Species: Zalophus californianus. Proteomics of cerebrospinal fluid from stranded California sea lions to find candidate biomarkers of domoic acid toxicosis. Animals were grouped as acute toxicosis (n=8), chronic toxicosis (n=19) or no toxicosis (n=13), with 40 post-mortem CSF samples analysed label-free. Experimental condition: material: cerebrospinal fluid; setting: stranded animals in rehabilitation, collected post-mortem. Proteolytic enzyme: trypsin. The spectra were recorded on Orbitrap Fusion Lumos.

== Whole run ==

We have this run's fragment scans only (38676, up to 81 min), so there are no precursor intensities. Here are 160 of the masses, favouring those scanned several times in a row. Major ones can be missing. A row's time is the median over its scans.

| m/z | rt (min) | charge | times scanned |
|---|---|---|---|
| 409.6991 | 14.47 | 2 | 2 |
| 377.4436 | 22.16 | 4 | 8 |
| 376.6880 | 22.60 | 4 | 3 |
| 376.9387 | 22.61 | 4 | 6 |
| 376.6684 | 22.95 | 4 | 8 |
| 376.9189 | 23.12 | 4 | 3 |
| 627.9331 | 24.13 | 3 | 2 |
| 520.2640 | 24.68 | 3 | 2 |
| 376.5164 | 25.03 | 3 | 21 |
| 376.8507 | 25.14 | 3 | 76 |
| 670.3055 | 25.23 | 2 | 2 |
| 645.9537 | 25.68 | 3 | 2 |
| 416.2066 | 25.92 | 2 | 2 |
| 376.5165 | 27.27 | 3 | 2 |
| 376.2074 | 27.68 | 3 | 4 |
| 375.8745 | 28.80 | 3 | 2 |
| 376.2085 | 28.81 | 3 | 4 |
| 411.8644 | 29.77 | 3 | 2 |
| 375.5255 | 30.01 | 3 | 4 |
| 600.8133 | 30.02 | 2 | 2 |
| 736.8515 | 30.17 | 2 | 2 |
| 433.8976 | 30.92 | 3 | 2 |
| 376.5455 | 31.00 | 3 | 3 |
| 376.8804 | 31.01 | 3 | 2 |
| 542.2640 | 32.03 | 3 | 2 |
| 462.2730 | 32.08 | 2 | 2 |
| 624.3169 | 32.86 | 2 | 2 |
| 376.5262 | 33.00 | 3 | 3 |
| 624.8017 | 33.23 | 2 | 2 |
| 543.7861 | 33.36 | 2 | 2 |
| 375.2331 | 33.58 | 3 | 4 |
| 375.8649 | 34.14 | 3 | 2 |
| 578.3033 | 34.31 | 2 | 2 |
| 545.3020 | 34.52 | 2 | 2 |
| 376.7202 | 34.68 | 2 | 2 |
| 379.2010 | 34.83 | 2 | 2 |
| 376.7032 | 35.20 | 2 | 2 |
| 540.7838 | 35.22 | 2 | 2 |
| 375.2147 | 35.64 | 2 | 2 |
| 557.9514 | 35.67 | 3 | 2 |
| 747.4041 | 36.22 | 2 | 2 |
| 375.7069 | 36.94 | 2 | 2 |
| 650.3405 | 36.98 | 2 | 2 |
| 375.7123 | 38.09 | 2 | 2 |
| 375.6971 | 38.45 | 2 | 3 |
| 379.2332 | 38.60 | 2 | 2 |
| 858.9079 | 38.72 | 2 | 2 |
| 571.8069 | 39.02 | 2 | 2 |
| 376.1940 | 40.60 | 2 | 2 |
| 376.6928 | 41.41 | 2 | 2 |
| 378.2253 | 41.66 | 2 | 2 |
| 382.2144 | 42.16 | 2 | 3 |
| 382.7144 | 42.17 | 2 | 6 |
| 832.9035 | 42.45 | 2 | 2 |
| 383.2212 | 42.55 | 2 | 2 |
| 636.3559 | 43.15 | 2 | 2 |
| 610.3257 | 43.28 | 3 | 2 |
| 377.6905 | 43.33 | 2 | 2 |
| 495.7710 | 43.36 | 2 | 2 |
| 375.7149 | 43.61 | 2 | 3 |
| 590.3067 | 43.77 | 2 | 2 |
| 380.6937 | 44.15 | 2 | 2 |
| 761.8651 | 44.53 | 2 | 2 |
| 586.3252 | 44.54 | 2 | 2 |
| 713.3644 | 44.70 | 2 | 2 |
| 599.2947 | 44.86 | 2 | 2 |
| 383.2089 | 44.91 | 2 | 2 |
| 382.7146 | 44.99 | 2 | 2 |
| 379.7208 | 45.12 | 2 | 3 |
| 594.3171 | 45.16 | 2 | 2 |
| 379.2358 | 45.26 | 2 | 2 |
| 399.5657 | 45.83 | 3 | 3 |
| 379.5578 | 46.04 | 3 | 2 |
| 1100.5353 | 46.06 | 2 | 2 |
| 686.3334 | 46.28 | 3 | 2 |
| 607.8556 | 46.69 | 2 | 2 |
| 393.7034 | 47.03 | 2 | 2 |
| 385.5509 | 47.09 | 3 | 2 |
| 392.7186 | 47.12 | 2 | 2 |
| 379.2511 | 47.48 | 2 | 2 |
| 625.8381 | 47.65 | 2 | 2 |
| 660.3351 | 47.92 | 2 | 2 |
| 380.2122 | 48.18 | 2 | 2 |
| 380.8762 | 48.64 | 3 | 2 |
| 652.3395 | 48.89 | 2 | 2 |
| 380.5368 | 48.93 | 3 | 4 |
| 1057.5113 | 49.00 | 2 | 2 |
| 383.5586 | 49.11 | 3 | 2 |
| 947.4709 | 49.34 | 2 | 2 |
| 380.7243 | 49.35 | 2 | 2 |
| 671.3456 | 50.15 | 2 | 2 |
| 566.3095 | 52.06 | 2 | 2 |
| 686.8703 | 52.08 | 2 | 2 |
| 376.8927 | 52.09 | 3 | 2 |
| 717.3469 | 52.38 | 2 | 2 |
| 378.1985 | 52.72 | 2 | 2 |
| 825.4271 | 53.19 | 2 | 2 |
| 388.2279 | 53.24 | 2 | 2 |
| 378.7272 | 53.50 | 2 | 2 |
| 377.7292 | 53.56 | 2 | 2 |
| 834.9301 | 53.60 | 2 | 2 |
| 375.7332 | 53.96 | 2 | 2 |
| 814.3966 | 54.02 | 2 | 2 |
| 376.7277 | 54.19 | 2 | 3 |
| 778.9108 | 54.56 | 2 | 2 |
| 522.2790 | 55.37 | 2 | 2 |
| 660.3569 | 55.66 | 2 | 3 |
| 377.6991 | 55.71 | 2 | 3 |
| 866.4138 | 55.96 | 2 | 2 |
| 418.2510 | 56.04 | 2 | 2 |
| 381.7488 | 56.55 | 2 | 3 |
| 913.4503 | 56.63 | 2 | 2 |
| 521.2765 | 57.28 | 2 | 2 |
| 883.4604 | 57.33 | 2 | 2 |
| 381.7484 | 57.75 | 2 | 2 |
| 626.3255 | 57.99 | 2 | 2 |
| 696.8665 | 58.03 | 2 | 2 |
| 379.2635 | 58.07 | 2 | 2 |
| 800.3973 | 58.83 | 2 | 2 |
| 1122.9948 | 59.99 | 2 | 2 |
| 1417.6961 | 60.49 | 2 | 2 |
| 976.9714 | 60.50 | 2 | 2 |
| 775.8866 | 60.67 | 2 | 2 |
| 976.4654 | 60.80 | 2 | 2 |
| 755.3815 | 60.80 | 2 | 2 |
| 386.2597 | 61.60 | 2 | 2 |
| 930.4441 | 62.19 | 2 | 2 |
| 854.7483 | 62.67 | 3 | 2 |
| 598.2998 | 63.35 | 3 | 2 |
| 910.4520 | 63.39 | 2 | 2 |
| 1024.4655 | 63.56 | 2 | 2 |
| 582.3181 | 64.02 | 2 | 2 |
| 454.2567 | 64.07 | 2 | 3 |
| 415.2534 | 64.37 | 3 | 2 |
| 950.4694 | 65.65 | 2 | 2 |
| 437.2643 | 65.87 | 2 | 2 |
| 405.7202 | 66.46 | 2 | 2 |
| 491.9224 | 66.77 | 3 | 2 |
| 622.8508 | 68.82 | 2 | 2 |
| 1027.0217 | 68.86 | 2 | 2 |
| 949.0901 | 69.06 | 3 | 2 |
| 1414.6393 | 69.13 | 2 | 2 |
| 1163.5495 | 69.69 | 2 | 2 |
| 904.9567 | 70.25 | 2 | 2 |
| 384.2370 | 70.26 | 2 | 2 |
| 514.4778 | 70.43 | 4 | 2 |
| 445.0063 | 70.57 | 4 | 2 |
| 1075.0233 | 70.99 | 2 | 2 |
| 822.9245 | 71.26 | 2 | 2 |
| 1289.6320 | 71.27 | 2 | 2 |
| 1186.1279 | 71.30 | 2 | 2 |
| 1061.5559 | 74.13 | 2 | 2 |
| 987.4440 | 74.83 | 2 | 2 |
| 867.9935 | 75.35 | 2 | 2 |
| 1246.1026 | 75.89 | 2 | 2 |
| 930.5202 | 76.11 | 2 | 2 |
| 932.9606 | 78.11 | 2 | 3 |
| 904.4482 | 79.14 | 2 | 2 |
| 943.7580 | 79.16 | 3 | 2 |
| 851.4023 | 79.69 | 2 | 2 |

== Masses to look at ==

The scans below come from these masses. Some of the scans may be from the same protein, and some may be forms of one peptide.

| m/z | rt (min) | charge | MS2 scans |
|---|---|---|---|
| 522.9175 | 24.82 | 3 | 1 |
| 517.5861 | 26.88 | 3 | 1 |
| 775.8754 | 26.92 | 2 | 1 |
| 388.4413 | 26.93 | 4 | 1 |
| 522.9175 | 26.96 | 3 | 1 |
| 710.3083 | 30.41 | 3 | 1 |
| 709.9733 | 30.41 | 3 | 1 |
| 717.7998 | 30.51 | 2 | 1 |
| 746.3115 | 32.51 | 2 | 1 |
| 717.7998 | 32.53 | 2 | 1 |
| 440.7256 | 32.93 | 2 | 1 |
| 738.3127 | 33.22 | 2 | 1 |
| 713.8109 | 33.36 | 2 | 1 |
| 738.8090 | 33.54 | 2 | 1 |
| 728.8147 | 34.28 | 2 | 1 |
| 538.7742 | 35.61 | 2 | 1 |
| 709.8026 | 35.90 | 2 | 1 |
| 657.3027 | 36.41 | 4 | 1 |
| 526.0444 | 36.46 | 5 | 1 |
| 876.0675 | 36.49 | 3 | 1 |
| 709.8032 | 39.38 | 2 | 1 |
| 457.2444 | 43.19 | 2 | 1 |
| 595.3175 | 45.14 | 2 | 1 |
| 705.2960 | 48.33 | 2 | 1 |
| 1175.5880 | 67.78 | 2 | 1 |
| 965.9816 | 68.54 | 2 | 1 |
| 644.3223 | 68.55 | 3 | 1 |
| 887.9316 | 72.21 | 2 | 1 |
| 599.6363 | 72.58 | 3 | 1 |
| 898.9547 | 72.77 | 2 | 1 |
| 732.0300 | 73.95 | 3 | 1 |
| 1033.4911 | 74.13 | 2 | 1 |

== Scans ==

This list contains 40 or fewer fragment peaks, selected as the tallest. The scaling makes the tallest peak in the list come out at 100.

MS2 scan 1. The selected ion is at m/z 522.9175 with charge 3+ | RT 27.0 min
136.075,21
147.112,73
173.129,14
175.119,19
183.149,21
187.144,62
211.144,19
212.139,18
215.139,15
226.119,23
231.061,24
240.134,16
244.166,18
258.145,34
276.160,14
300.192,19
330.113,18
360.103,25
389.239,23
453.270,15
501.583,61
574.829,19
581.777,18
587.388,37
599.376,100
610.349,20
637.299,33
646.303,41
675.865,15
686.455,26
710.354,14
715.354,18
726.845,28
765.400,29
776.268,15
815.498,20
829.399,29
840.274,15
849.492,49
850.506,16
Peak labels:
147.112 → y1 +K
276.160 → y2 +E
389.239 → y3 +L
599.376 → y5 +PL
300.192 → y5++
581.777 → y9++
710.354 → y11++ +KE
840.274 → b6
646.303 → b10++
258.145 → y2-H2O
212.139 → b2-CH4SO
776.268 → b6-CH4SO
637.299 → b10-H2O++
501.583 → parent-CH4SO+++
453.270 → int. PLLE
Peptide matches:
1) M(+15.99)KEC(+57.02)C(+57.02)DKPLLEK, near certain, 99%
From: Albumin (ALB, A0A6J2DJK1)

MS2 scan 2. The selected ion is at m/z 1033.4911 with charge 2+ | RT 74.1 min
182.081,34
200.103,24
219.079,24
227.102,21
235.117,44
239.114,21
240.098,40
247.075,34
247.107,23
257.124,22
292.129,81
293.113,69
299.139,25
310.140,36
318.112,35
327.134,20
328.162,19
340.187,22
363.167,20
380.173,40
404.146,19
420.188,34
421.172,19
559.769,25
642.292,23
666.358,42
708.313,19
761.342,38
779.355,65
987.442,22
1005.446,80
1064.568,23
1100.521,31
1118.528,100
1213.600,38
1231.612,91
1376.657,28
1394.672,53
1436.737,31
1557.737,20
Peak labels:
182.081 → y1 +Y
310.140 → y2 +Q
235.117 → b2 +HP
708.313 → b5 +YFY
779.355 → b6 +A
1005.446 → b8 +PE
1118.528 → b9 +L
559.769 → b9++
1231.612 → b10 +L
1394.672 → b11 +Y
1557.737 → b12 +Y
292.129 → y2-H2O
293.113 → y2-NH3
420.188 → y3-H2O
421.172 → y3-NH3
380.173 → b3-H2O
761.342 → b6-H2O
987.442 → b8-H2O
1100.521 → b9-H2O
1213.600 → b10-H2O
1376.657 → b11-H2O
200.103 → int. AQ
227.102 → int. PE
257.124 → int. QQ
299.139 → int. YY-CO
327.134 → int. YY
328.162 → int. AQQ
340.187 → int. PEL
363.167 → int. YAQ
642.292 → int. PYFYA
Peptide matches:
1) HPYFYAPELLYYAQQY, near certain, 99%
From: Albumin (ALB, A0A6J2DJK1)

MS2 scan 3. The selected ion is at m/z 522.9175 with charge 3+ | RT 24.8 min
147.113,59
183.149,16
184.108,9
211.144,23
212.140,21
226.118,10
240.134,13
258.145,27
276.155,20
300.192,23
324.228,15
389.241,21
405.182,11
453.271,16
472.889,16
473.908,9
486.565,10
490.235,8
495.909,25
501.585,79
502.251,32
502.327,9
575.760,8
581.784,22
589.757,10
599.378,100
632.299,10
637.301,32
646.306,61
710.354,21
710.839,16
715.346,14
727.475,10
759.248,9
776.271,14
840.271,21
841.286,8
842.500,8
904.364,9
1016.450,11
Same precursor as scan 1, but 2 min earlier. Recurring here: that scan's b6, y1, y2, y3, y5, y5++, y9++ and y11++.
Peak labels:
147.113 → y1 +K
276.155 → y2 +E
389.241 → y3 +L
502.327 → y4 +L
599.378 → y5 +P
300.192 → y5++
727.475 → y6 +K
842.500 → y7 +D
581.784 → y9++ +C(+57.02)C(+57.02)
710.354 → y11++ +KE
473.908 → y11+++
405.182 → b3 +M(+15.99)KE
840.271 → b6 +C(+57.02)C(+57.02)D
589.757 → b9++ +KPL
258.145 → y2-H2O
212.140 → b2-CH4SO
776.271 → b6-CH4SO
904.364 → b7-CH4SO
501.585 → parent-CH4SO+++
183.149 → int. PL-CO
211.144 → int. PL
324.228 → int. PLL
453.271 → int. PLLE
Peptide matches:
1) M(+15.99)KEC(+57.02)C(+57.02)DKPLLEK, near certain, 99%
From: Albumin (ALB, A0A6J2DJK1)

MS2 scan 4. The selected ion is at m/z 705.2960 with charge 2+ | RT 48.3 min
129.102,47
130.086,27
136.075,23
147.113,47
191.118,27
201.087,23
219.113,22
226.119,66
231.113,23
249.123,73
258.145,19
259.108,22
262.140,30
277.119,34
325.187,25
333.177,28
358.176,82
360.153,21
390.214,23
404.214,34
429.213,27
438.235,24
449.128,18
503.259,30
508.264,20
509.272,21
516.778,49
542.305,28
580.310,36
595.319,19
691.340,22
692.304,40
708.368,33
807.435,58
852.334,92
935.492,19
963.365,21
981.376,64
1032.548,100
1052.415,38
Peak labels:
147.113 → y1 +K
262.140 → y2 +D
333.177 → y3 +A
404.214 → y4 +A
692.304 → y6 +C(+57.02)Q
852.334 → y7 +C(+57.02)
981.376 → y8 +E
1052.415 → y9 +A
358.176 → b3 +(-17.03)-QVF
429.213 → b4 +A
129.102 → y1-H2O
130.086 → y1-NH3
963.365 → y8-H2O
449.128 → int. C(+57.02)C(+57.02)Q
Peptide matches:
1) (-17.03)-QVFAEC(+57.02)C(+57.02)QAADK, near certain, 98%
From: Albumin (ALB, A0A6J2DJK1)
Likely also present: EFTPQVQAAYQK, charge 2, m/z 705.36; its peaks: b2 277.119, y3 438.235, y4 509.272, y5 580.310, y6 708.368, y7 807.435, y8 935.492, y9 1032.548

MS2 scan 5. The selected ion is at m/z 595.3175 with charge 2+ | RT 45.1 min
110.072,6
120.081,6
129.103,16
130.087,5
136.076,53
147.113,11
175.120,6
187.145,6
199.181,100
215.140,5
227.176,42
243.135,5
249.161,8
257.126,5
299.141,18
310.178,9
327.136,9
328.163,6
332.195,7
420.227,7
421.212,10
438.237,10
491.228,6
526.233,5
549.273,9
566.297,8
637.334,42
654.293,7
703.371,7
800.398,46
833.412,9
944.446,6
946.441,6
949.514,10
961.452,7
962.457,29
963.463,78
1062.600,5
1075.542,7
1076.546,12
Peak labels:
147.113 → y1 +K
310.178 → y2 +Y
438.237 → y3 +Q
566.297 → y4 +Q
637.334 → y5 +A
800.398 → y6 +Y
963.463 → y7 +Y
1076.546 → y8 +L
227.176 → b2 +LL
129.103 → y1-H2O
130.087 → y1-NH3
420.227 → y3-H2O
421.212 → y3-NH3
549.273 → y4-NH3
946.441 → y7-NH3
199.181 → a2
257.126 → int. QQ
299.141 → int. YY-CO
327.136 → int. YY
328.163 → int. AQQ
491.228 → int. YAQQ
526.233 → int. YYAQ
136.076 → Y immonium
Peptide matches:
1) LLYYAQQYK, near certain, 99%
From: Albumin (ALB, A0A6J2DJK1)

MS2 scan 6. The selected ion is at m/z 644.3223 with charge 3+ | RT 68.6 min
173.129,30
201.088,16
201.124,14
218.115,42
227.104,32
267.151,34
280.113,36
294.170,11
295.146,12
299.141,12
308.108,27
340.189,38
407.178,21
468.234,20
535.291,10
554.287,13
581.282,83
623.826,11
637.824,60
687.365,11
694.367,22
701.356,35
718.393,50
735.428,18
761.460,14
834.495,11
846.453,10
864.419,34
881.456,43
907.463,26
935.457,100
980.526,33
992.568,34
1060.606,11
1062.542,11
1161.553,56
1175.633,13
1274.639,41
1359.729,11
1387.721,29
Peak labels:
218.115 → y2 +AQ
294.170 → b2 +RH
554.287 → b4 +PY
701.356 → b5 +F
864.419 → b6 +Y
935.457 → b7 +A
468.234 → b7++
1161.553 → b9 +PE
581.282 → b9++
1274.639 → b10 +L
637.824 → b10++
1387.721 → b11 +L
694.367 → b11++
201.088 → y2-NH3
907.463 → a7
1359.729 → a11
227.104 → int. PE
340.189 → int. PEL
Peptide matches:
1) RHPYFYAPELLYYAQ, near certain, 99%
From: Albumin (ALB, A0A6J2DJK1)

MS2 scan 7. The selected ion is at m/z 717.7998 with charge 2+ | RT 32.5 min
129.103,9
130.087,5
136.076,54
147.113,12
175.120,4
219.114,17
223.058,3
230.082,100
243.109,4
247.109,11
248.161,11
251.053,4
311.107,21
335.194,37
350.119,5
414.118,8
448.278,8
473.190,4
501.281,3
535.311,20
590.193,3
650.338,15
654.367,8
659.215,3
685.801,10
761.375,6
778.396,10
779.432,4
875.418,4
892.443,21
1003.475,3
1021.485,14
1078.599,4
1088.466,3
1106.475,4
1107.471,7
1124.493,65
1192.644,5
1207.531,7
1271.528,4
Peak labels:
147.113 → y1 +K
248.161 → y2 +T
335.194 → y3 +S
448.278 → y4 +I
535.311 → y5 +S
650.338 → y6 +D
778.396 → y7 +Q
892.443 → y8 +N
1021.485 → y9 +E
1124.493 → y10 +C
1271.528 → y11 +M(+15.99)
311.107 → b2 +YM(+15.99)
414.118 → b3 +C
129.103 → y1-H2O
130.087 → y1-NH3
761.375 → y7-NH3
875.418 → y8-NH3
1003.475 → y9-H2O
1106.475 → y10-H2O
1107.471 → y10-NH3
1207.531 → y11-CH4SO
247.109 → b2-CH4SO
350.119 → b3-CH4SO
685.801 → parent-CH4SO++
223.058 → int. M(+15.99)C-CO
243.109 → int. NQ
251.053 → int. M(+15.99)C
136.076 → Y immonium
Peptide matches:
1) YM(+15.99)CENQDSISTK, near certain, 99%
From: Albumin (ALB, A0A6J2DJK1)

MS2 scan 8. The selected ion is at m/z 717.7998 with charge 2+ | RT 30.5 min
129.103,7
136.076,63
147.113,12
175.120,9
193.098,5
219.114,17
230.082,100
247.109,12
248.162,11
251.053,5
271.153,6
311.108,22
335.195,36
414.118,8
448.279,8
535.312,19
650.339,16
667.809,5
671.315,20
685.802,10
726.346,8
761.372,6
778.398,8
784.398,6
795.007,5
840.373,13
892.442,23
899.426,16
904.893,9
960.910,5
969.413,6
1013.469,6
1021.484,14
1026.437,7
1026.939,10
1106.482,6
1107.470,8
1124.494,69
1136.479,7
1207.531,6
Same precursor as scan 7, but 2 min earlier. Shared peaks include scan 7's y3, y4, y5, y6, y7, y8, y9 and y10.
Peak labels:
147.113 → y1 +K
248.162 → y2 +T
335.195 → y3 +S
448.279 → y4 +I
535.312 → y5 +S
650.339 → y6 +D
778.398 → y7 +Q
892.442 → y8 +N
1021.484 → y9 +E
1124.494 → y10 +C
311.108 → b2 +YM(+15.99)
414.118 → b3 +C
129.103 → y1-H2O
761.372 → y7-NH3
1106.482 → y10-H2O
1107.470 → y10-NH3
1207.531 → y11-CH4SO
247.109 → b2-CH4SO
685.802 → parent-CH4SO++
251.053 → int. M(+15.99)C
136.076 → Y immonium
Peptide matches:
1) YM(+15.99)CENQDSISTK, near certain, 99%
From: Albumin (ALB, A0A6J2DJK1)

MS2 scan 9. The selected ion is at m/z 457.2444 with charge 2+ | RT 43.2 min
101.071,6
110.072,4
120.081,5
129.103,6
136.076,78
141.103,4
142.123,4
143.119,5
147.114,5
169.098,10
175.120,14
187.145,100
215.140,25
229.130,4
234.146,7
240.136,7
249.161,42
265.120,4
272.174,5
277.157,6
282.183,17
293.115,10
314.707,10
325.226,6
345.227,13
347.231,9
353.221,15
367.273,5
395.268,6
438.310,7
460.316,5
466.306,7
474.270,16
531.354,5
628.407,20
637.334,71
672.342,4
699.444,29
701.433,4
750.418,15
Peak labels:
175.120 → y1 +R
345.227 → y3 +VA
474.270 → y4 +E
637.334 → y5 +Y
750.418 → y6 +L
277.157 → b2 +YL
229.130 → y2-NH3
249.161 → a2
265.120 → int. YE-CO
293.115 → int. YE
136.076 → Y immonium
Peptide matches:
1) YLYEVAR, near certain, 99%
From: Albumin (ALB, A0A6J2DJK1)
Likely also present: TIAPALISK, charge 2, m/z 457.29; its peaks: y1 147.114, b2 215.140, y2 234.146, y3 347.231, y4 460.316, y5 531.354, y6 628.407, y7 699.444

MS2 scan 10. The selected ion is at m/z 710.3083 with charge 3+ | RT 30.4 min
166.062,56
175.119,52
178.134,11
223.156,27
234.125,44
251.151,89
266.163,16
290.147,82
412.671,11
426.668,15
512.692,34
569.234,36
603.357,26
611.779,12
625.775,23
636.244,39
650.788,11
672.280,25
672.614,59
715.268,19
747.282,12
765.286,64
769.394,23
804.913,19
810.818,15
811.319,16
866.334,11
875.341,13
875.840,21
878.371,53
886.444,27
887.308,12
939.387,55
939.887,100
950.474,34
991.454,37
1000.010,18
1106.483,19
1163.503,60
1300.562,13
Peak labels:
175.119 → y1 +R
290.147 → y2 +D
636.244 → y5 +C(+57.02)AD
765.286 → y6 +E
878.371 → y7 +L
991.454 → y8 +L
1106.483 → y9 +D
1163.503 → y10 +G
1300.562 → y11 +H
650.788 → y11++
810.818 → y13++ +C(+57.02)C(+57.02)
875.341 → y14++ +E
939.387 → y15++ +K
672.280 → y16+++ +H
251.151 → b2 +IH
569.234 → b9++
625.775 → b10++ +L
747.282 → y6-H2O
866.334 → y14-H2O++
811.319 → b6-NH3
223.156 → a2
266.163 → int. HK
672.614 → y16+++ 13C
875.840 → y14++ 13C
939.887 → y15++ 13C
Peptide matches:
1) IHKEC(+57.02)C(+57.02)HGDLLEC(+57.02)ADDR as its M+1 isotope, near certain, 99%
From: Albumin (ALB, A0A6J2DJK1)

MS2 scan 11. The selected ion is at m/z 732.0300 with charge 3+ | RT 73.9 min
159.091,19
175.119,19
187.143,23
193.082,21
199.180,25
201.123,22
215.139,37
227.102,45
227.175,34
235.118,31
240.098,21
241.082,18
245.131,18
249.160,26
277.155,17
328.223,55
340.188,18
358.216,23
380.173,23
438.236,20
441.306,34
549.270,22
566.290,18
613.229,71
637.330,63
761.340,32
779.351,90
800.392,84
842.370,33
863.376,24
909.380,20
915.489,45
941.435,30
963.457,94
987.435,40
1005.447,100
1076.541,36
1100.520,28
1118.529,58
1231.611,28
Against scan 2, the neutral mass is about 128.10 Da heavier. The peaks in common include that scan's b2, b6, b8, b9 and b10. Moved by the same mass: scan 2's y2 to 438.236 (y3 here).
Peak labels:
438.236 → y3 +QYK
566.290 → y4 +Q
637.330 → y5 +A
800.392 → y6 +Y
963.457 → y7 +Y
1076.541 → y8 +L
235.118 → b2 +HP
779.351 → b6
1005.447 → b8 +PE
1118.529 → b9 +L
1231.611 → b10 +L
549.270 → y4-NH3
380.173 → b3-H2O
761.340 → b6-H2O
987.435 → b8-H2O
1100.520 → b9-H2O
199.180 → int. LL-CO
227.102 → int. PE
227.175 → int. LL
249.160 → int. LY-CO
277.155 → int. LY
340.188 → int. PEL
Peptide matches:
1) HPYFYAPELLYYAQQYK, near certain, 99%
From: Albumin (ALB, A0A6J2DJK1)

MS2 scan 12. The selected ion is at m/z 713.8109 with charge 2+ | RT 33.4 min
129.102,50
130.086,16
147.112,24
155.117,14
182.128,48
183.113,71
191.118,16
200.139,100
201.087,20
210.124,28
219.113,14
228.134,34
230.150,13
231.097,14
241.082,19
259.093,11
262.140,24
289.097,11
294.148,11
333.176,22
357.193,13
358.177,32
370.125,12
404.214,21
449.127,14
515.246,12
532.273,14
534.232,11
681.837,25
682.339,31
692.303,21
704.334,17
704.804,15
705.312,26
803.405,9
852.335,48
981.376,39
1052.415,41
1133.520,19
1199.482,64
Compared with scan 4, this peptide measures about 17.03 Da heavier. Shared peaks include that scan's y1, y2, y3, y4, y6, y7, y8 and y9.
Peak labels:
147.112 → y1 +K
262.140 → y2 +D
333.176 → y3 +A
404.214 → y4 +A
532.273 → y5 +Q
692.303 → y6 +C(+57.02)
852.335 → y7 +C(+57.02)
981.376 → y8 +E
1052.415 → y9 +A
1199.482 → y10 +F
228.134 → b2 +QV
129.102 → y1-H2O
130.086 → y1-NH3
515.246 → y5-NH3
210.124 → b2-H2O
357.193 → b3-H2O
358.177 → b3-NH3
200.139 → a2
704.804 → parent-H2O++
191.118 → int. FA-CO
201.087 → int. AE
219.113 → int. FA
289.097 → int. C(+57.02)Q
449.127 → int. C(+57.02)C(+57.02)Q
705.312 → parent-H2O++ 13C
Peptide matches:
1) QVFAEC(+57.02)C(+57.02)QAADK, near certain, 99%
From: Albumin (ALB, A0A6J2DJK1)

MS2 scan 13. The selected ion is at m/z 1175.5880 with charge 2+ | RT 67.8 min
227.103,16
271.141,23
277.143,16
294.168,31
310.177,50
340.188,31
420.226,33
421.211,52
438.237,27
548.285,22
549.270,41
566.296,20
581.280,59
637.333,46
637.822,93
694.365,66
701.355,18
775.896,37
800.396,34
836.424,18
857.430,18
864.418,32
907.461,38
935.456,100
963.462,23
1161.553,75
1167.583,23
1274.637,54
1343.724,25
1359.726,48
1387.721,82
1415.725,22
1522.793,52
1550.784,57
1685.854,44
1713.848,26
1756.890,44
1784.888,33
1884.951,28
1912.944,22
Relative to scan 11, the neutral mass is about 156.09 Da heavier. Shared peaks include scan 11's y3, y4, y5, y6 and y7. Shifted by that mass: that scan's b6 to 935.456 (b7 here), b8 to 1161.553 (b9 here), b9 to 1274.637 (b10 here), b10 to 1387.721 (b11 here).
Peak labels:
310.177 → y2 +YK
438.237 → y3 +Q
566.296 → y4 +Q
637.333 → y5 +A
800.396 → y6 +Y
963.462 → y7 +Y
1415.725 → y11
294.168 → b2 +RH
701.355 → b5 +PYF
864.418 → b6 +Y
935.456 → b7 +A
1161.553 → b9 +PE
581.280 → b9++
1274.637 → b10 +L
637.822 → b10++
1387.721 → b11 +L
694.365 → b11++
1550.784 → b12 +Y
775.896 → b12++
1713.848 → b13 +Y
857.430 → b13++
1784.888 → b14 +A
1912.944 → b15 +Q
420.226 → y3-H2O
421.211 → y3-NH3
548.285 → y4-H2O
549.270 → y4-NH3
277.143 → b2-NH3
836.424 → a6
907.461 → a7
1359.726 → a11
1522.793 → a12
1685.854 → a13
1756.890 → a14
1884.951 → a15
227.103 → int. PE
340.188 → int. PEL
Peptide matches:
1) RHPYFYAPELLYYAQQYK, near certain, 99%
From: Albumin (ALB, A0A6J2DJK1)

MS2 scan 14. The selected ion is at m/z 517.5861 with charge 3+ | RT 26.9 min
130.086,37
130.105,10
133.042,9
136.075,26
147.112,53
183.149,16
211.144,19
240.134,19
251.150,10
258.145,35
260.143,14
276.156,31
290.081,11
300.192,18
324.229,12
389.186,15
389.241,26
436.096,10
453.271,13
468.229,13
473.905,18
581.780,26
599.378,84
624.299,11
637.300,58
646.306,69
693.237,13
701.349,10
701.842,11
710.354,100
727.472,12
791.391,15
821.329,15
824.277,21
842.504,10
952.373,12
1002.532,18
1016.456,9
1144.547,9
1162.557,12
Compared with scan 1, the neutral mass is about 15.99 Da lighter. Recurring here: that scan's y1, y2, y3, y5, y5++, y9++ and y11++. Moved by the same mass: that scan's b6 to 824.277.
Peak labels:
147.112 → y1 +K
276.156 → y2 +E
389.241 → y3 +L
599.378 → y5 +PL
300.192 → y5++
727.472 → y6 +K
842.504 → y7 +D
1002.532 → y8 +C(+57.02)
1162.557 → y9 +C(+57.02)
581.780 → y9++
646.306 → y10++ +E
710.354 → y11++ +K
473.905 → y11+++
260.143 → b2 +MK
389.186 → b3 +E
824.277 → b6 +C(+57.02)C(+57.02)D
952.373 → b7 +K
130.086 → y1-NH3
258.145 → y2-H2O
1144.547 → y9-H2O
637.300 → y10-H2O++
701.349 → y11-H2O++
701.842 → y11-NH3++
183.149 → int. PL-CO
211.144 → int. PL
290.081 → int. EC(+57.02)
324.229 → int. PLL
436.096 → int. C(+57.02)C(+57.02)D
453.271 → int. PLLE
133.042 → C(cam) immonium
Peptide matches:
1) MKEC(+57.02)C(+57.02)DKPLLEK, near certain, 99%
From: Albumin (ALB, A0A6J2DJK1)

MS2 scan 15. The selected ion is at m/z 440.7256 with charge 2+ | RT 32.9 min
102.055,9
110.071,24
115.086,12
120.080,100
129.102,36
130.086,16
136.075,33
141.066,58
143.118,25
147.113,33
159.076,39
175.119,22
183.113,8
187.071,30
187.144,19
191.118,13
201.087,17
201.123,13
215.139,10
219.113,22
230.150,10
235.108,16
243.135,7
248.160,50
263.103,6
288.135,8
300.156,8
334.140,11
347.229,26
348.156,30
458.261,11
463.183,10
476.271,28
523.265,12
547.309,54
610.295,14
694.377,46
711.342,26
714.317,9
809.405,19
Peak labels:
147.113 → y1 +K
248.160 → y2 +T
347.229 → y3 +V
476.271 → y4 +E
547.309 → y5 +A
694.377 → y6 +F
809.405 → y7 +D
187.071 → b2 +AD
334.140 → b3 +F
129.102 → y1-H2O
130.086 → y1-NH3
230.150 → y2-H2O
458.261 → y4-H2O
159.076 → a2
183.113 → int. VT-H2O
191.118 → int. FA-CO
201.087 → int. AE
201.123 → int. VT
219.113 → int. FA
235.108 → int. DF-CO
263.103 → int. DF
300.156 → int. AEV
348.156 → int. FAE
463.183 → int. DFAE
102.055 → E immonium
120.080 → F immonium
Peptide matches:
1) ADFAEVTK, near certain, 99%
From: Albumin (ALB, A0A6J2DJK1)

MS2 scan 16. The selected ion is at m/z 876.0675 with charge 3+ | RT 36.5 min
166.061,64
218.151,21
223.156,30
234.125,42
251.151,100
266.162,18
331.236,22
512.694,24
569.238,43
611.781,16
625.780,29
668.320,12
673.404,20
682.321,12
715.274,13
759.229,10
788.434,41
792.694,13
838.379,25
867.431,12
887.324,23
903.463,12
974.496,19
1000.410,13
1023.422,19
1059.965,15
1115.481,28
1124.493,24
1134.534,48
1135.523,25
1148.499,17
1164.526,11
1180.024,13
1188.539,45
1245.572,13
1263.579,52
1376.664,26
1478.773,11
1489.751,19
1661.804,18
Peak labels:
218.151 → y2 +AK
331.236 → y3 +L
673.404 → y6 +RAD
788.434 → y7 +D
903.463 → y8 +D
974.496 → y9 +A
1134.534 → y10 +C(+57.02)
1263.579 → y11 +E
1376.664 → y12 +L
1489.751 → y13 +L
1661.804 → y15 +GD
1059.965 → y18++ +C(+57.02)C(+57.02)H
1124.493 → y19++ +E
1188.539 → y20++ +K
792.694 → y20+++
838.379 → y21+++ +H
251.151 → b2 +IH
668.320 → b5 +KEC(+57.02)
569.238 → b9++
625.780 → b10++ +L
682.321 → b11++ +L
1148.499 → b19++
1245.572 → y11-H2O
1115.481 → y19-H2O++
1180.024 → y20-NH3++
223.156 → a2
266.162 → int. HK
Peptide matches:
1) IHKEC(+57.02)C(+57.02)HGDLLEC(+57.02)ADDRADLAK, near certain, 99%
From: Albumin (ALB, A0A6J2DJK1)

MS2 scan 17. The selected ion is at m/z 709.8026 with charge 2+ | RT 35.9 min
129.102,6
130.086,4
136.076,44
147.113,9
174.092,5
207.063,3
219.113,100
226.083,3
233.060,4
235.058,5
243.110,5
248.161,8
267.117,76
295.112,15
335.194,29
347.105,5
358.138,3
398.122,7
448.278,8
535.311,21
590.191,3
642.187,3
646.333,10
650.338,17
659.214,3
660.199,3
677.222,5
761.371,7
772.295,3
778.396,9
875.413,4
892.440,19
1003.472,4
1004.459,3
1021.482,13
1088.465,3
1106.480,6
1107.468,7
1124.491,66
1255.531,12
Against scan 7, this peptide measures about 15.99 Da lighter. The peaks in common include scan 7's y3, y4, y5, y6, y7, y8, y9 and y10. Moved by the same mass: that scan's b2 to 295.112, b3 to 398.122, y11 to 1255.531.
Peak labels:
147.113 → y1 +K
248.161 → y2 +T
335.194 → y3 +S
448.278 → y4 +I
535.311 → y5 +S
650.338 → y6 +D
778.396 → y7 +Q
892.440 → y8 +N
1021.482 → y9 +E
1124.491 → y10 +C
1255.531 → y11 +M
295.112 → b2 +YM
398.122 → b3 +C
129.102 → y1-H2O
130.086 → y1-NH3
761.371 → y7-NH3
875.413 → y8-NH3
1003.472 → y9-H2O
1004.459 → y9-NH3
1106.480 → y10-H2O
1107.468 → y10-NH3
267.117 → a2
207.063 → int. MC-CO
233.060 → int. CE
235.058 → int. MC
243.110 → int. NQ
347.105 → int. CEN
358.138 → int. NQD
136.076 → Y immonium
Peptide matches:
1) YMCENQDSISTK, near certain, 99%
From: Albumin (ALB, A0A6J2DJK1)

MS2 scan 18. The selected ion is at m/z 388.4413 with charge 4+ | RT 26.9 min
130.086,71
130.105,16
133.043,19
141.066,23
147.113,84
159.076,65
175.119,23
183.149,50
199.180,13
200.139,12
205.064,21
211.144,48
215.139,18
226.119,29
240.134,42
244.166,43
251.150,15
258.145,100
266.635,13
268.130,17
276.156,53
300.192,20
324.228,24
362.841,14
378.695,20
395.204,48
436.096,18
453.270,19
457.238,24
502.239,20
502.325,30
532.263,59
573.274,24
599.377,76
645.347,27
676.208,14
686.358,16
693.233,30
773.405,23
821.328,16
Same neutral mass as scan 14, at another charge and at about the same time. The peaks in common include scan 14's y1, y2, y5 and y5++.
Peak labels:
147.113 → y1 +K
276.156 → y2 +E
502.325 → y4 +LL
599.377 → y5 +P
300.192 → y5++
130.086 → y1-NH3
258.145 → y2-H2O
573.274 → y9-NH3++
324.228 → int. PLL
436.096 → int. C(+57.02)C(+57.02)D
453.270 → int. PLLE
133.043 → C(cam) immonium
Peptide matches:
1) MKEC(+57.02)C(+57.02)DKPLLEK, very likely, 90%
From: Albumin (ALB, A0A6J2DJK1)

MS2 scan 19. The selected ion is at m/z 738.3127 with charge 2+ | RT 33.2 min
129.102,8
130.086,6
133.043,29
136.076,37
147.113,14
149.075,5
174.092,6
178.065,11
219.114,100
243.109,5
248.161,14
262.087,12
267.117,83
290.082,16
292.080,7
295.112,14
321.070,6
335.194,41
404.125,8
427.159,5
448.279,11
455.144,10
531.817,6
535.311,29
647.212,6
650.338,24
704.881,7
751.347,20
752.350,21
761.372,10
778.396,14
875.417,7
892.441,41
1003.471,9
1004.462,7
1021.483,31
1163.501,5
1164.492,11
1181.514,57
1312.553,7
Relative to scan 17, the neutral mass is about 57.02 Da heavier. Recurring here: scan 17's y2, y3, y4, y5, y6, y7, y8 and y9. Moved by the same mass: that scan's b3 to 455.144, y10 to 1181.514, y11 to 1312.553.
Peak labels:
147.113 → y1 +K
248.161 → y2 +T
335.194 → y3 +S
448.279 → y4 +I
535.311 → y5 +S
650.338 → y6 +D
778.396 → y7 +Q
892.441 → y8 +N
1021.483 → y9 +E
1181.514 → y10 +C(+57.02)
1312.553 → y11 +M
295.112 → b2 +YM
455.144 → b3 +C(+57.02)
129.102 → y1-H2O
130.086 → y1-NH3
761.372 → y7-NH3
875.417 → y8-NH3
1003.471 → y9-H2O
1004.462 → y9-NH3
1163.501 → y10-H2O
1164.492 → y10-NH3
267.117 → a2
243.109 → int. NQ
262.087 → int. C(+57.02)E-CO
290.082 → int. C(+57.02)E
292.080 → int. MC(+57.02)
404.125 → int. C(+57.02)EN
133.043 → C(cam) immonium
136.076 → Y immonium
Peptide matches:
1) YMC(+57.02)ENQDSISTK, near certain, 99%
From: Albumin (ALB, A0A6J2DJK1)

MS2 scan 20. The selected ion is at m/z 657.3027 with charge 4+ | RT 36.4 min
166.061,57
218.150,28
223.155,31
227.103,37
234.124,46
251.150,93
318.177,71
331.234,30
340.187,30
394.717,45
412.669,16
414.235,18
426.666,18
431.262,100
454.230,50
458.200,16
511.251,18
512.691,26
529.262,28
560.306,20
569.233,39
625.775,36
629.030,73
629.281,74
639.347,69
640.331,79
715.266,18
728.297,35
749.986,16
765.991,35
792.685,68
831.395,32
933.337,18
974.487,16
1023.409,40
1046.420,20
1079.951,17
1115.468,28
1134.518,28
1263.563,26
Same neutral mass as scan 16, at another charge and at about the same time. The peaks in common include that scan's b9++, b10++, y2, y3, y9, y10, y11 and y20+++.
Peak labels:
218.150 → y2 +AK
331.234 → y3 +L
394.717 → y7++
974.487 → y9 +AD
1134.518 → y10 +C(+57.02)
1263.563 → y11 +E
831.395 → y15++
749.986 → y19+++
792.685 → y20+++ +K
629.030 → y21++++ +H
251.150 → b2 +IH
569.233 → b9++
625.775 → b10++ +L
765.991 → b19+++
1115.468 → y19-H2O++
223.155 → a2
458.200 → int. ADDR
629.281 → y21++++ 13C
Peptide matches:
1) IHKEC(+57.02)C(+57.02)HGDLLEC(+57.02)ADDRADLAK, near certain, 99%
From: Albumin (ALB, A0A6J2DJK1)

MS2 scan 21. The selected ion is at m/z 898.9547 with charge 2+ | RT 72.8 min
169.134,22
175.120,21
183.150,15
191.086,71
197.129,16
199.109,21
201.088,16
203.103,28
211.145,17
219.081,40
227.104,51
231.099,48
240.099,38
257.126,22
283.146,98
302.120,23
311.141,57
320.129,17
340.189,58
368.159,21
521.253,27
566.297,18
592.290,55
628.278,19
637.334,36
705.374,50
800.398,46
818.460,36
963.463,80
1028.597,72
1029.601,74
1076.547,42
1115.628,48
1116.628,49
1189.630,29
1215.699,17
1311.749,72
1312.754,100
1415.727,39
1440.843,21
Compared with scan 11, the neutral mass is about 397.17 Da lighter. Recurring here: that scan's y4, y5, y6, y7 and y8.
Peak labels:
566.297 → y4
637.334 → y5 +A
800.398 → y6 +Y
963.463 → y7 +Y
1076.547 → y8 +L
1189.630 → y9 +L
1415.727 → y11 +PE
311.141 → b2 +FY
283.146 → a2
340.189 → int. PEL
Peptide matches:
1) FYAPELLYYAQQYK, near certain, 99%
From: Albumin (ALB, A0A6J2DJK1)

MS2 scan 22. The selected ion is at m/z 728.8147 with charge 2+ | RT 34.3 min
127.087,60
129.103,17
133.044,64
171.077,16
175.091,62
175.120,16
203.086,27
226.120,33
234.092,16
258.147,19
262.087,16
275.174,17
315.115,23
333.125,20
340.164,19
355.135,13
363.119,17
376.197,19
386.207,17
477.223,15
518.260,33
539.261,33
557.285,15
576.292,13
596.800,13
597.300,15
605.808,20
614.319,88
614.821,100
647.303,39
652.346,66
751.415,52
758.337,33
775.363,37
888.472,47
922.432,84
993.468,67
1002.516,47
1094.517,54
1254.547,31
Peak labels:
275.174 → y2 +QK
518.260 → y4 +NE
647.303 → y5 +E
775.363 → y6 +Q
922.432 → y7 +F
993.468 → y8 +A
1094.517 → y9 +T
1254.547 → y10 +C(+57.02)
203.086 → b2 +AM
363.119 → b3 +C(+57.02)
129.103 → y1-H2O
258.147 → y2-NH3
386.207 → y3-H2O
758.337 → y6-NH3
175.091 → a2
315.115 → int. C(+57.02)TA-H2O
333.125 → int. C(+57.02)TA
133.044 → C(cam) immonium
Peptide matches:
1) AMC(+57.02)TAFQENEQK, near certain, 99%
From: Albumin (ALB, A0A6J2DJK1)

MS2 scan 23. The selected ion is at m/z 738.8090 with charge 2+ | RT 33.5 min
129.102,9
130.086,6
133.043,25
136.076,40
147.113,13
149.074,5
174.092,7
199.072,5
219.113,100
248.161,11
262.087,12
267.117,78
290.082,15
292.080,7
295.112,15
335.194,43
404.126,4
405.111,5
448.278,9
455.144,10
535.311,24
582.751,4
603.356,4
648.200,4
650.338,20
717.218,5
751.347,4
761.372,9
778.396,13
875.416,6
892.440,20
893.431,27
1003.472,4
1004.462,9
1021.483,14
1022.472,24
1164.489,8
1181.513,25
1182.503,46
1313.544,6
Peak labels:
147.113 → y1 +K
248.161 → y2 +T
335.194 → y3 +S
448.278 → y4 +I
535.311 → y5 +S
650.338 → y6 +D
778.396 → y7 +Q
892.440 → y8 +N
1021.483 → y9 +E
1181.513 → y10 +C(+57.02)
295.112 → b2 +YM
455.144 → b3 +C(+57.02)
129.102 → y1-H2O
130.086 → y1-NH3
761.372 → y7-NH3
875.416 → y8-NH3
1003.472 → y9-H2O
1004.462 → y9-NH3
1164.489 → y10-NH3
582.751 → y10-NH3++
267.117 → a2
262.087 → int. C(+57.02)E-CO
290.082 → int. C(+57.02)E
292.080 → int. MC(+57.02)
404.126 → int. C(+57.02)EN
133.043 → C(cam) immonium
136.076 → Y immonium
Peptide matches:
1) YMC(+57.02)ENQDSISTK as its M+1 isotope, toss-up, 55%
2) YMC(+57.02)EN(+0.98)QDSISTK, long shot, 30%
Either deamidation, or the instrument picked a heavier isotope.
From: Albumin (ALB, A0A6J2DJK1)

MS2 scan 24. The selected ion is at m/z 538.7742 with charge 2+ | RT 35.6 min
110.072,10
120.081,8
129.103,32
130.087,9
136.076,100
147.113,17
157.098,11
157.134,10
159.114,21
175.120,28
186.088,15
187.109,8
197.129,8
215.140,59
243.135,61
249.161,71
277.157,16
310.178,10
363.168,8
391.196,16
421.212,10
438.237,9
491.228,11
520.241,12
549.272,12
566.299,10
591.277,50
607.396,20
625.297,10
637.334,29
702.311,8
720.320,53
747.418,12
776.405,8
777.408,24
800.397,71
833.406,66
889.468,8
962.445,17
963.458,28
Relative to scan 5, this peptide measures about 113.09 Da lighter. Recurring here: scan 5's y1, y2, y3, y4, y5, y6 and y7.
Peak labels:
147.113 → y1 +K
310.178 → y2 +Y
438.237 → y3 +Q
566.299 → y4 +Q
637.334 → y5 +A
800.397 → y6 +Y
963.458 → y7 +Y
277.157 → b2 +LY
129.103 → y1-H2O
130.087 → y1-NH3
421.212 → y3-NH3
549.272 → y4-NH3
249.161 → a2
363.168 → int. YAQ
491.228 → int. YAQQ
136.076 → Y immonium
Peptide matches:
1) LYYAQQYK, near certain, 99%
From: Albumin (ALB, A0A6J2DJK1)

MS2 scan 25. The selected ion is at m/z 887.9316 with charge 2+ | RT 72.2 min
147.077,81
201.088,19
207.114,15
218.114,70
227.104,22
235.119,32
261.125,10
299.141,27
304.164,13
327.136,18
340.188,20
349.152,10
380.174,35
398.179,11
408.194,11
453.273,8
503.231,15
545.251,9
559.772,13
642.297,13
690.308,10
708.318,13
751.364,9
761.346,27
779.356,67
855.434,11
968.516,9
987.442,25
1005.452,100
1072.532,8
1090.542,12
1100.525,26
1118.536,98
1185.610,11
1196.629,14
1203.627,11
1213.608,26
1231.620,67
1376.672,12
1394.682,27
Relative to scan 6, the neutral mass is about 156.10 Da lighter. Recurring here: that scan's y2. Moved by the same mass, divided by the ion's charge: that scan's b5 to 545.251 (b4 here), b6 to 708.318 (b5 here), b7 to 779.356 (b6 here), b9 to 1005.452 (b8 here), b9++ to 503.231 (b8++ here).
Peak labels:
147.077 → y1 +Q
218.114 → y2 +A
235.119 → b2 +HP
545.251 → b4 +YF
708.318 → b5 +Y
779.356 → b6 +A
1005.452 → b8 +PE
503.231 → b8++
1118.536 → b9 +L
559.772 → b9++
1231.620 → b10 +L
1394.682 → b11 +Y
201.088 → y2-NH3
380.174 → b3-H2O
690.308 → b5-H2O
761.346 → b6-H2O
987.442 → b8-H2O
1100.525 → b9-H2O
1213.608 → b10-H2O
1376.672 → b11-H2O
751.364 → a6
1090.542 → a9
1203.627 → a10
227.104 → int. PE
261.125 → int. PY
299.141 → int. YY-CO
327.136 → int. YY
340.188 → int. PEL
408.194 → int. PYF
453.273 → int. PELL
642.297 → int. PYFYA
Peptide matches:
1) HPYFYAPELLYYAQ, near certain, 99%
From: Albumin (ALB, A0A6J2DJK1)

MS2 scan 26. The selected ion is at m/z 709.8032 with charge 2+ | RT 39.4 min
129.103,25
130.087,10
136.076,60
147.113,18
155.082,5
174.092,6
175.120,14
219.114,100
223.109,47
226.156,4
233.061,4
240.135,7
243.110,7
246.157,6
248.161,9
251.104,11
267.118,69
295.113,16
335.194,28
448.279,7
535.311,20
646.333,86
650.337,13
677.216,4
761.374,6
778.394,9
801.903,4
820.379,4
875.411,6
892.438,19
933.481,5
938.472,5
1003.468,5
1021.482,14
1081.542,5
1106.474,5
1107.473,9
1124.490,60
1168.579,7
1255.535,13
The same precursor as scan 17, but 3 min later. Recurring here: scan 17's y4, y5, y6, y7, y8, y9, y10 and y11.
Peak labels:
147.113 → y1 +K
248.161 → y2 +T
335.194 → y3 +S
448.279 → y4 +I
535.311 → y5 +S
650.337 → y6 +D
778.394 → y7 +Q
892.438 → y8 +N
1021.482 → y9 +E
1124.490 → y10 +C
1255.535 → y11 +M
295.113 → b2 +YM
129.103 → y1-H2O
130.087 → y1-NH3
761.374 → y7-NH3
875.411 → y8-NH3
1003.468 → y9-H2O
1106.474 → y10-H2O
1107.473 → y10-NH3
267.118 → a2
233.061 → int. CE
243.110 → int. NQ
136.076 → Y immonium
Peptide matches:
1) YMCENQDSISTK, near certain, 99%
From: Albumin (ALB, A0A6J2DJK1)

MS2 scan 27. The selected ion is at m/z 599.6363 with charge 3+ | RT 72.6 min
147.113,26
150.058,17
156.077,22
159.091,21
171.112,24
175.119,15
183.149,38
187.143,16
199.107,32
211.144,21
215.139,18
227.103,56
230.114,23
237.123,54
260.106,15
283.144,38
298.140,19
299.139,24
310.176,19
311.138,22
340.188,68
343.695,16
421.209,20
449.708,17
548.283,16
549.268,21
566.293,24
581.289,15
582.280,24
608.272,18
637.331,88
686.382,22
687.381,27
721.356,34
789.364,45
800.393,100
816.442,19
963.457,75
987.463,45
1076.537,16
Same neutral mass as scan 21, in a different charge state and at about the same time. Shared peaks include scan 21's b2, y4, y5, y6, y7 and y8.
Peak labels:
147.113 → y1 +K
310.176 → y2 +Y
566.293 → y4 +QQ
637.331 → y5 +A
800.393 → y6 +Y
963.457 → y7 +Y
1076.537 → y8 +L
311.138 → b2 +FY
608.272 → b5 +APE
721.356 → b6 +L
421.209 → y3-NH3
548.283 → y4-H2O
549.268 → y4-NH3
283.144 → a2
199.107 → int. PE-CO
227.103 → int. PE
298.140 → int. APE
340.188 → int. PEL
Peptide matches:
1) FYAPELLYYAQQYK, near certain, 99%
From: Albumin (ALB, A0A6J2DJK1)

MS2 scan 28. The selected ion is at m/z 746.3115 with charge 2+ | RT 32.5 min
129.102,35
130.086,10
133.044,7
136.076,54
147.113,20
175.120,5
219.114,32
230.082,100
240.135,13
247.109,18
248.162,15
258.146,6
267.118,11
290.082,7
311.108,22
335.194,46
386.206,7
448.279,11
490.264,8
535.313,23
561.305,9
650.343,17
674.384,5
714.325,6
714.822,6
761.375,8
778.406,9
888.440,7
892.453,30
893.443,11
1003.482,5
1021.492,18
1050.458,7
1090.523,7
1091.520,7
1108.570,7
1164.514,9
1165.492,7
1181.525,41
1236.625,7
Against scan 7, the neutral mass is about 57.02 Da heavier. Recurring here: scan 7's y2, y3, y4, y5, y6, y7, y8 and y9. Moved by the same mass: that scan's y10 to 1181.525.
Peak labels:
147.113 → y1 +K
248.162 → y2 +T
335.194 → y3 +S
448.279 → y4 +I
535.313 → y5 +S
650.343 → y6 +D
778.406 → y7 +Q
892.453 → y8 +N
1021.492 → y9 +E
1181.525 → y10 +C(+57.02)
311.108 → b2 +YM(+15.99)
129.102 → y1-H2O
130.086 → y1-NH3
761.375 → y7-NH3
1003.482 → y9-H2O
1164.514 → y10-NH3
247.109 → b2-CH4SO
290.082 → int. C(+57.02)E
133.044 → C(cam) immonium
136.076 → Y immonium
Peptide matches:
1) YM(+15.99)C(+57.02)ENQDSISTK, near certain, 99%
From: Albumin (ALB, A0A6J2DJK1)

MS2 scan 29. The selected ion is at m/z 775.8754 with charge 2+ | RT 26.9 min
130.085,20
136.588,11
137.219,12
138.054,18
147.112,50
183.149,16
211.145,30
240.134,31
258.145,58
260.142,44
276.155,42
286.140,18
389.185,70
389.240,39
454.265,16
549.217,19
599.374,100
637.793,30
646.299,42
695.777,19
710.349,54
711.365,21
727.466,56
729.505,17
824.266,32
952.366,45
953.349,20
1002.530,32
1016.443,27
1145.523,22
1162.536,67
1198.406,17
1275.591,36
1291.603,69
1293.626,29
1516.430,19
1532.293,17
Same neutral mass as scan 18, at another charge and at about the same time. Shared peaks include scan 18's y1, y2 and y5.
Peak labels:
147.112 → y1 +K
276.155 → y2 +E
389.240 → y3 +L
599.374 → y5 +PL
727.466 → y6 +K
1002.530 → y8 +C(+57.02)D
1291.603 → y10 +EC(+57.02)
646.299 → y10++
710.349 → y11++ +K
260.142 → b2 +MK
389.185 → b3 +E
549.217 → b4 +C(+57.02)
824.266 → b6 +C(+57.02)D
952.366 → b7 +K
1275.591 → b10 +PLL
130.085 → y1-NH3
258.145 → y2-H2O
1145.523 → y9-NH3
637.793 → y10-NH3++
183.149 → int. PL-CO
211.145 → int. PL
454.265 → int. DKPL
Peptide matches:
1) MKEC(+57.02)C(+57.02)DKPLLEK, near certain, 99%
From: Albumin (ALB, A0A6J2DJK1)

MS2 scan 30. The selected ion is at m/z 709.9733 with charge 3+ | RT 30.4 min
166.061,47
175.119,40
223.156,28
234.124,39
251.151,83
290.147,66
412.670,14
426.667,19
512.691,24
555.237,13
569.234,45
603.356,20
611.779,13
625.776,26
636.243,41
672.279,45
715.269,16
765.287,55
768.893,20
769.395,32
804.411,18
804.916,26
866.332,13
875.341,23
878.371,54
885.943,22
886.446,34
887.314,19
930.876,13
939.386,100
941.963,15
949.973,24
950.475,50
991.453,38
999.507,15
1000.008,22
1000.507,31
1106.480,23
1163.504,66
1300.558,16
Against scan 16, this peptide measures about 498.28 Da lighter. Shared peaks include scan 16's b2, b9++ and b10++. Shifted by that mass: scan 16's y6 to 175.119 (y1 here), y7 to 290.147 (y2 here), y10 to 636.243 (y5 here), y11 to 765.287 (y6 here), y12 to 878.371 (y7 here).
Peak labels:
175.119 → y1 +R
290.147 → y2 +D
636.243 → y5 +C(+57.02)AD
765.287 → y6 +E
878.371 → y7 +L
991.453 → y8 +L
1106.480 → y9 +D
1163.504 → y10 +G
1300.558 → y11 +H
875.341 → y14++ +EC(+57.02)C(+57.02)
939.386 → y15++ +K
672.279 → y16+++ +H
251.151 → b2 +IH
569.234 → b9++
625.776 → b10++ +L
866.332 → y14-H2O++
930.876 → y15-NH3++
223.156 → a2
555.237 → int. HKEC(+57.02)
Peptide matches:
1) IHKEC(+57.02)C(+57.02)HGDLLEC(+57.02)ADDR, near certain, 99%
From: Albumin (ALB, A0A6J2DJK1)

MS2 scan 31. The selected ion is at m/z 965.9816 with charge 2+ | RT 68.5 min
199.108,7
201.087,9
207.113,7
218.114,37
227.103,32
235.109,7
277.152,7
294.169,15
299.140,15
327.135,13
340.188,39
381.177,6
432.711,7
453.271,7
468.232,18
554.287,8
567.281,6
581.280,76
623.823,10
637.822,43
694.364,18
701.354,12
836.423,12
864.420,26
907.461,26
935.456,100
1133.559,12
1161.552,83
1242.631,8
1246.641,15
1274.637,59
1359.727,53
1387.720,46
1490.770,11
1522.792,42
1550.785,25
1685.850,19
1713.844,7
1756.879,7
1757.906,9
The same neutral mass as scan 6, at another charge and at about the same time. The peaks in common include that scan's b7++, b9, b9++, b10, b10++, b11, b11++ and y2.
Peak labels:
218.114 → y2 +AQ
381.177 → y3 +Y
294.169 → b2 +RH
554.287 → b4 +PY
701.354 → b5 +F
864.420 → b6 +Y
935.456 → b7 +A
468.232 → b7++
1161.552 → b9 +PE
581.280 → b9++
1274.637 → b10 +L
637.822 → b10++
1387.720 → b11 +L
694.364 → b11++
1550.785 → b12 +Y
1713.844 → b13 +Y
201.087 → y2-NH3
836.423 → a6
907.461 → a7
1133.559 → a9
1246.641 → a10
1359.727 → a11
1522.792 → a12
1685.850 → a13
199.108 → int. PE-CO
207.113 → int. YA-CO
227.103 → int. PE
235.109 → int. YA
299.140 → int. YY-CO
327.135 → int. YY
340.188 → int. PEL
453.271 → int. PELL
Peptide matches:
1) RHPYFYAPELLYYAQ, near certain, 99%
From: Albumin (ALB, A0A6J2DJK1)

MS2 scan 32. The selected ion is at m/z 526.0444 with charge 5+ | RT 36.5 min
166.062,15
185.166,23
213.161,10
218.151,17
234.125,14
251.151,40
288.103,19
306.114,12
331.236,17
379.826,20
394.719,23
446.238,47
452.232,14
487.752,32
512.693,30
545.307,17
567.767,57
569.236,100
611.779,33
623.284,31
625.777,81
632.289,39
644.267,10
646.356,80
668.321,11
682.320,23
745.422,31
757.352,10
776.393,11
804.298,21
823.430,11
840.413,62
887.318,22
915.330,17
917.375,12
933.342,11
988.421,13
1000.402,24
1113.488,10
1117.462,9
Same neutral mass as scan 20, in a different charge state and at about the same time. Recurring here: that scan's b2, b9++, b10++, y2, y3 and y7++.
Peak labels:
218.151 → y2 +AK
331.236 → y3 +L
394.719 → y7++
452.232 → y8++ +D
487.752 → y9++ +A
567.767 → y10++ +C(+57.02)
632.289 → y11++ +E
251.151 → b2 +IH
668.321 → b5 +KEC(+57.02)
569.236 → b9++
379.826 → b9+++
625.777 → b10++ +L
682.320 → b11++ +L
623.284 → y11-H2O++
Peptide matches:
1) IHKEC(+57.02)C(+57.02)HGDLLEC(+57.02)ADDRADLAK, near certain, 99%
From: Albumin (ALB, A0A6J2DJK1)

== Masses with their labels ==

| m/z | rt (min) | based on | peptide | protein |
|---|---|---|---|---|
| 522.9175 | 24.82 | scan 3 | M(+15.99)KEC(+57.02)C(+57.02)DKPLLEK | ALB |
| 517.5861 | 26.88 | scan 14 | MKEC(+57.02)C(+57.02)DKPLLEK | ALB |
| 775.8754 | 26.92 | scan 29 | MKEC(+57.02)C(+57.02)DKPLLEK | ALB |
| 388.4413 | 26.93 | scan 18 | MKEC(+57.02)C(+57.02)DKPLLEK | ALB |
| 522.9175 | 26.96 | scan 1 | M(+15.99)KEC(+57.02)C(+57.02)DKPLLEK | ALB |
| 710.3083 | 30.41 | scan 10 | IHKEC(+57.02)C(+57.02)HGDLLEC(+57.02)ADDR as its M+1 isotope | ALB |
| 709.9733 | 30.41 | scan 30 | IHKEC(+57.02)C(+57.02)HGDLLEC(+57.02)ADDR | ALB |
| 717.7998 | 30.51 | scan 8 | YM(+15.99)CENQDSISTK | ALB |
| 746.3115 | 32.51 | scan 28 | YM(+15.99)C(+57.02)ENQDSISTK | ALB |
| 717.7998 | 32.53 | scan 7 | YM(+15.99)CENQDSISTK | ALB |
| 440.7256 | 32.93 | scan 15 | ADFAEVTK | ALB |
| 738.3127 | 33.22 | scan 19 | YMC(+57.02)ENQDSISTK | ALB |
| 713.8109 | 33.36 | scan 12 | QVFAEC(+57.02)C(+57.02)QAADK | ALB |
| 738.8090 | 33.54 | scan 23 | YMC(+57.02)ENQDSISTK as its M+1 isotope (uncertain) | ALB |
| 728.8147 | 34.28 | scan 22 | AMC(+57.02)TAFQENEQK | ALB |
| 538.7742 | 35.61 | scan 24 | LYYAQQYK | ALB |
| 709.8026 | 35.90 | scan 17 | YMCENQDSISTK | ALB |
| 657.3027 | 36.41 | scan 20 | IHKEC(+57.02)C(+57.02)HGDLLEC(+57.02)ADDRADLAK | ALB |
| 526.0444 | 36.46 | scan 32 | IHKEC(+57.02)C(+57.02)HGDLLEC(+57.02)ADDRADLAK | ALB |
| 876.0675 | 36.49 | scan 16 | IHKEC(+57.02)C(+57.02)HGDLLEC(+57.02)ADDRADLAK | ALB |
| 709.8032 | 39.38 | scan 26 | YMCENQDSISTK | ALB |
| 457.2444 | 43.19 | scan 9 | YLYEVAR | ALB |
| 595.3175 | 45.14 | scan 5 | LLYYAQQYK | ALB |
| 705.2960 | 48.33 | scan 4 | (-17.03)-QVFAEC(+57.02)C(+57.02)QAADK | ALB |
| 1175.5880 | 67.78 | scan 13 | RHPYFYAPELLYYAQQYK | ALB |
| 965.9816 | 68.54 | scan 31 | RHPYFYAPELLYYAQ | ALB |
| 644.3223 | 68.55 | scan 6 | RHPYFYAPELLYYAQ | ALB |
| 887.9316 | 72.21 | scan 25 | HPYFYAPELLYYAQ | ALB |
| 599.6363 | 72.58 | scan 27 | FYAPELLYYAQQYK | ALB |
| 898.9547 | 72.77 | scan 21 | FYAPELLYYAQQYK | ALB |
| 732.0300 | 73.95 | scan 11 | HPYFYAPELLYYAQQYK | ALB |
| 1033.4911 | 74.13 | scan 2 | HPYFYAPELLYYAQQY | ALB |

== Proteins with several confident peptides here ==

- Scans 1, 2, 3, 4, 5, 6, 7, 8, 9, 10, 11, 12, 13, 14, 15, 16, 17, 18, 19, 20, 21, 22, 23, 24, 25, 26, 27, 28, 29, 30, 31 and 32: 16 peptides of Albumin (ALB, A0A6J2DJK1). These scans cover residues 146-157, 162-198, 250-257 and 265-310 of its 608 residues.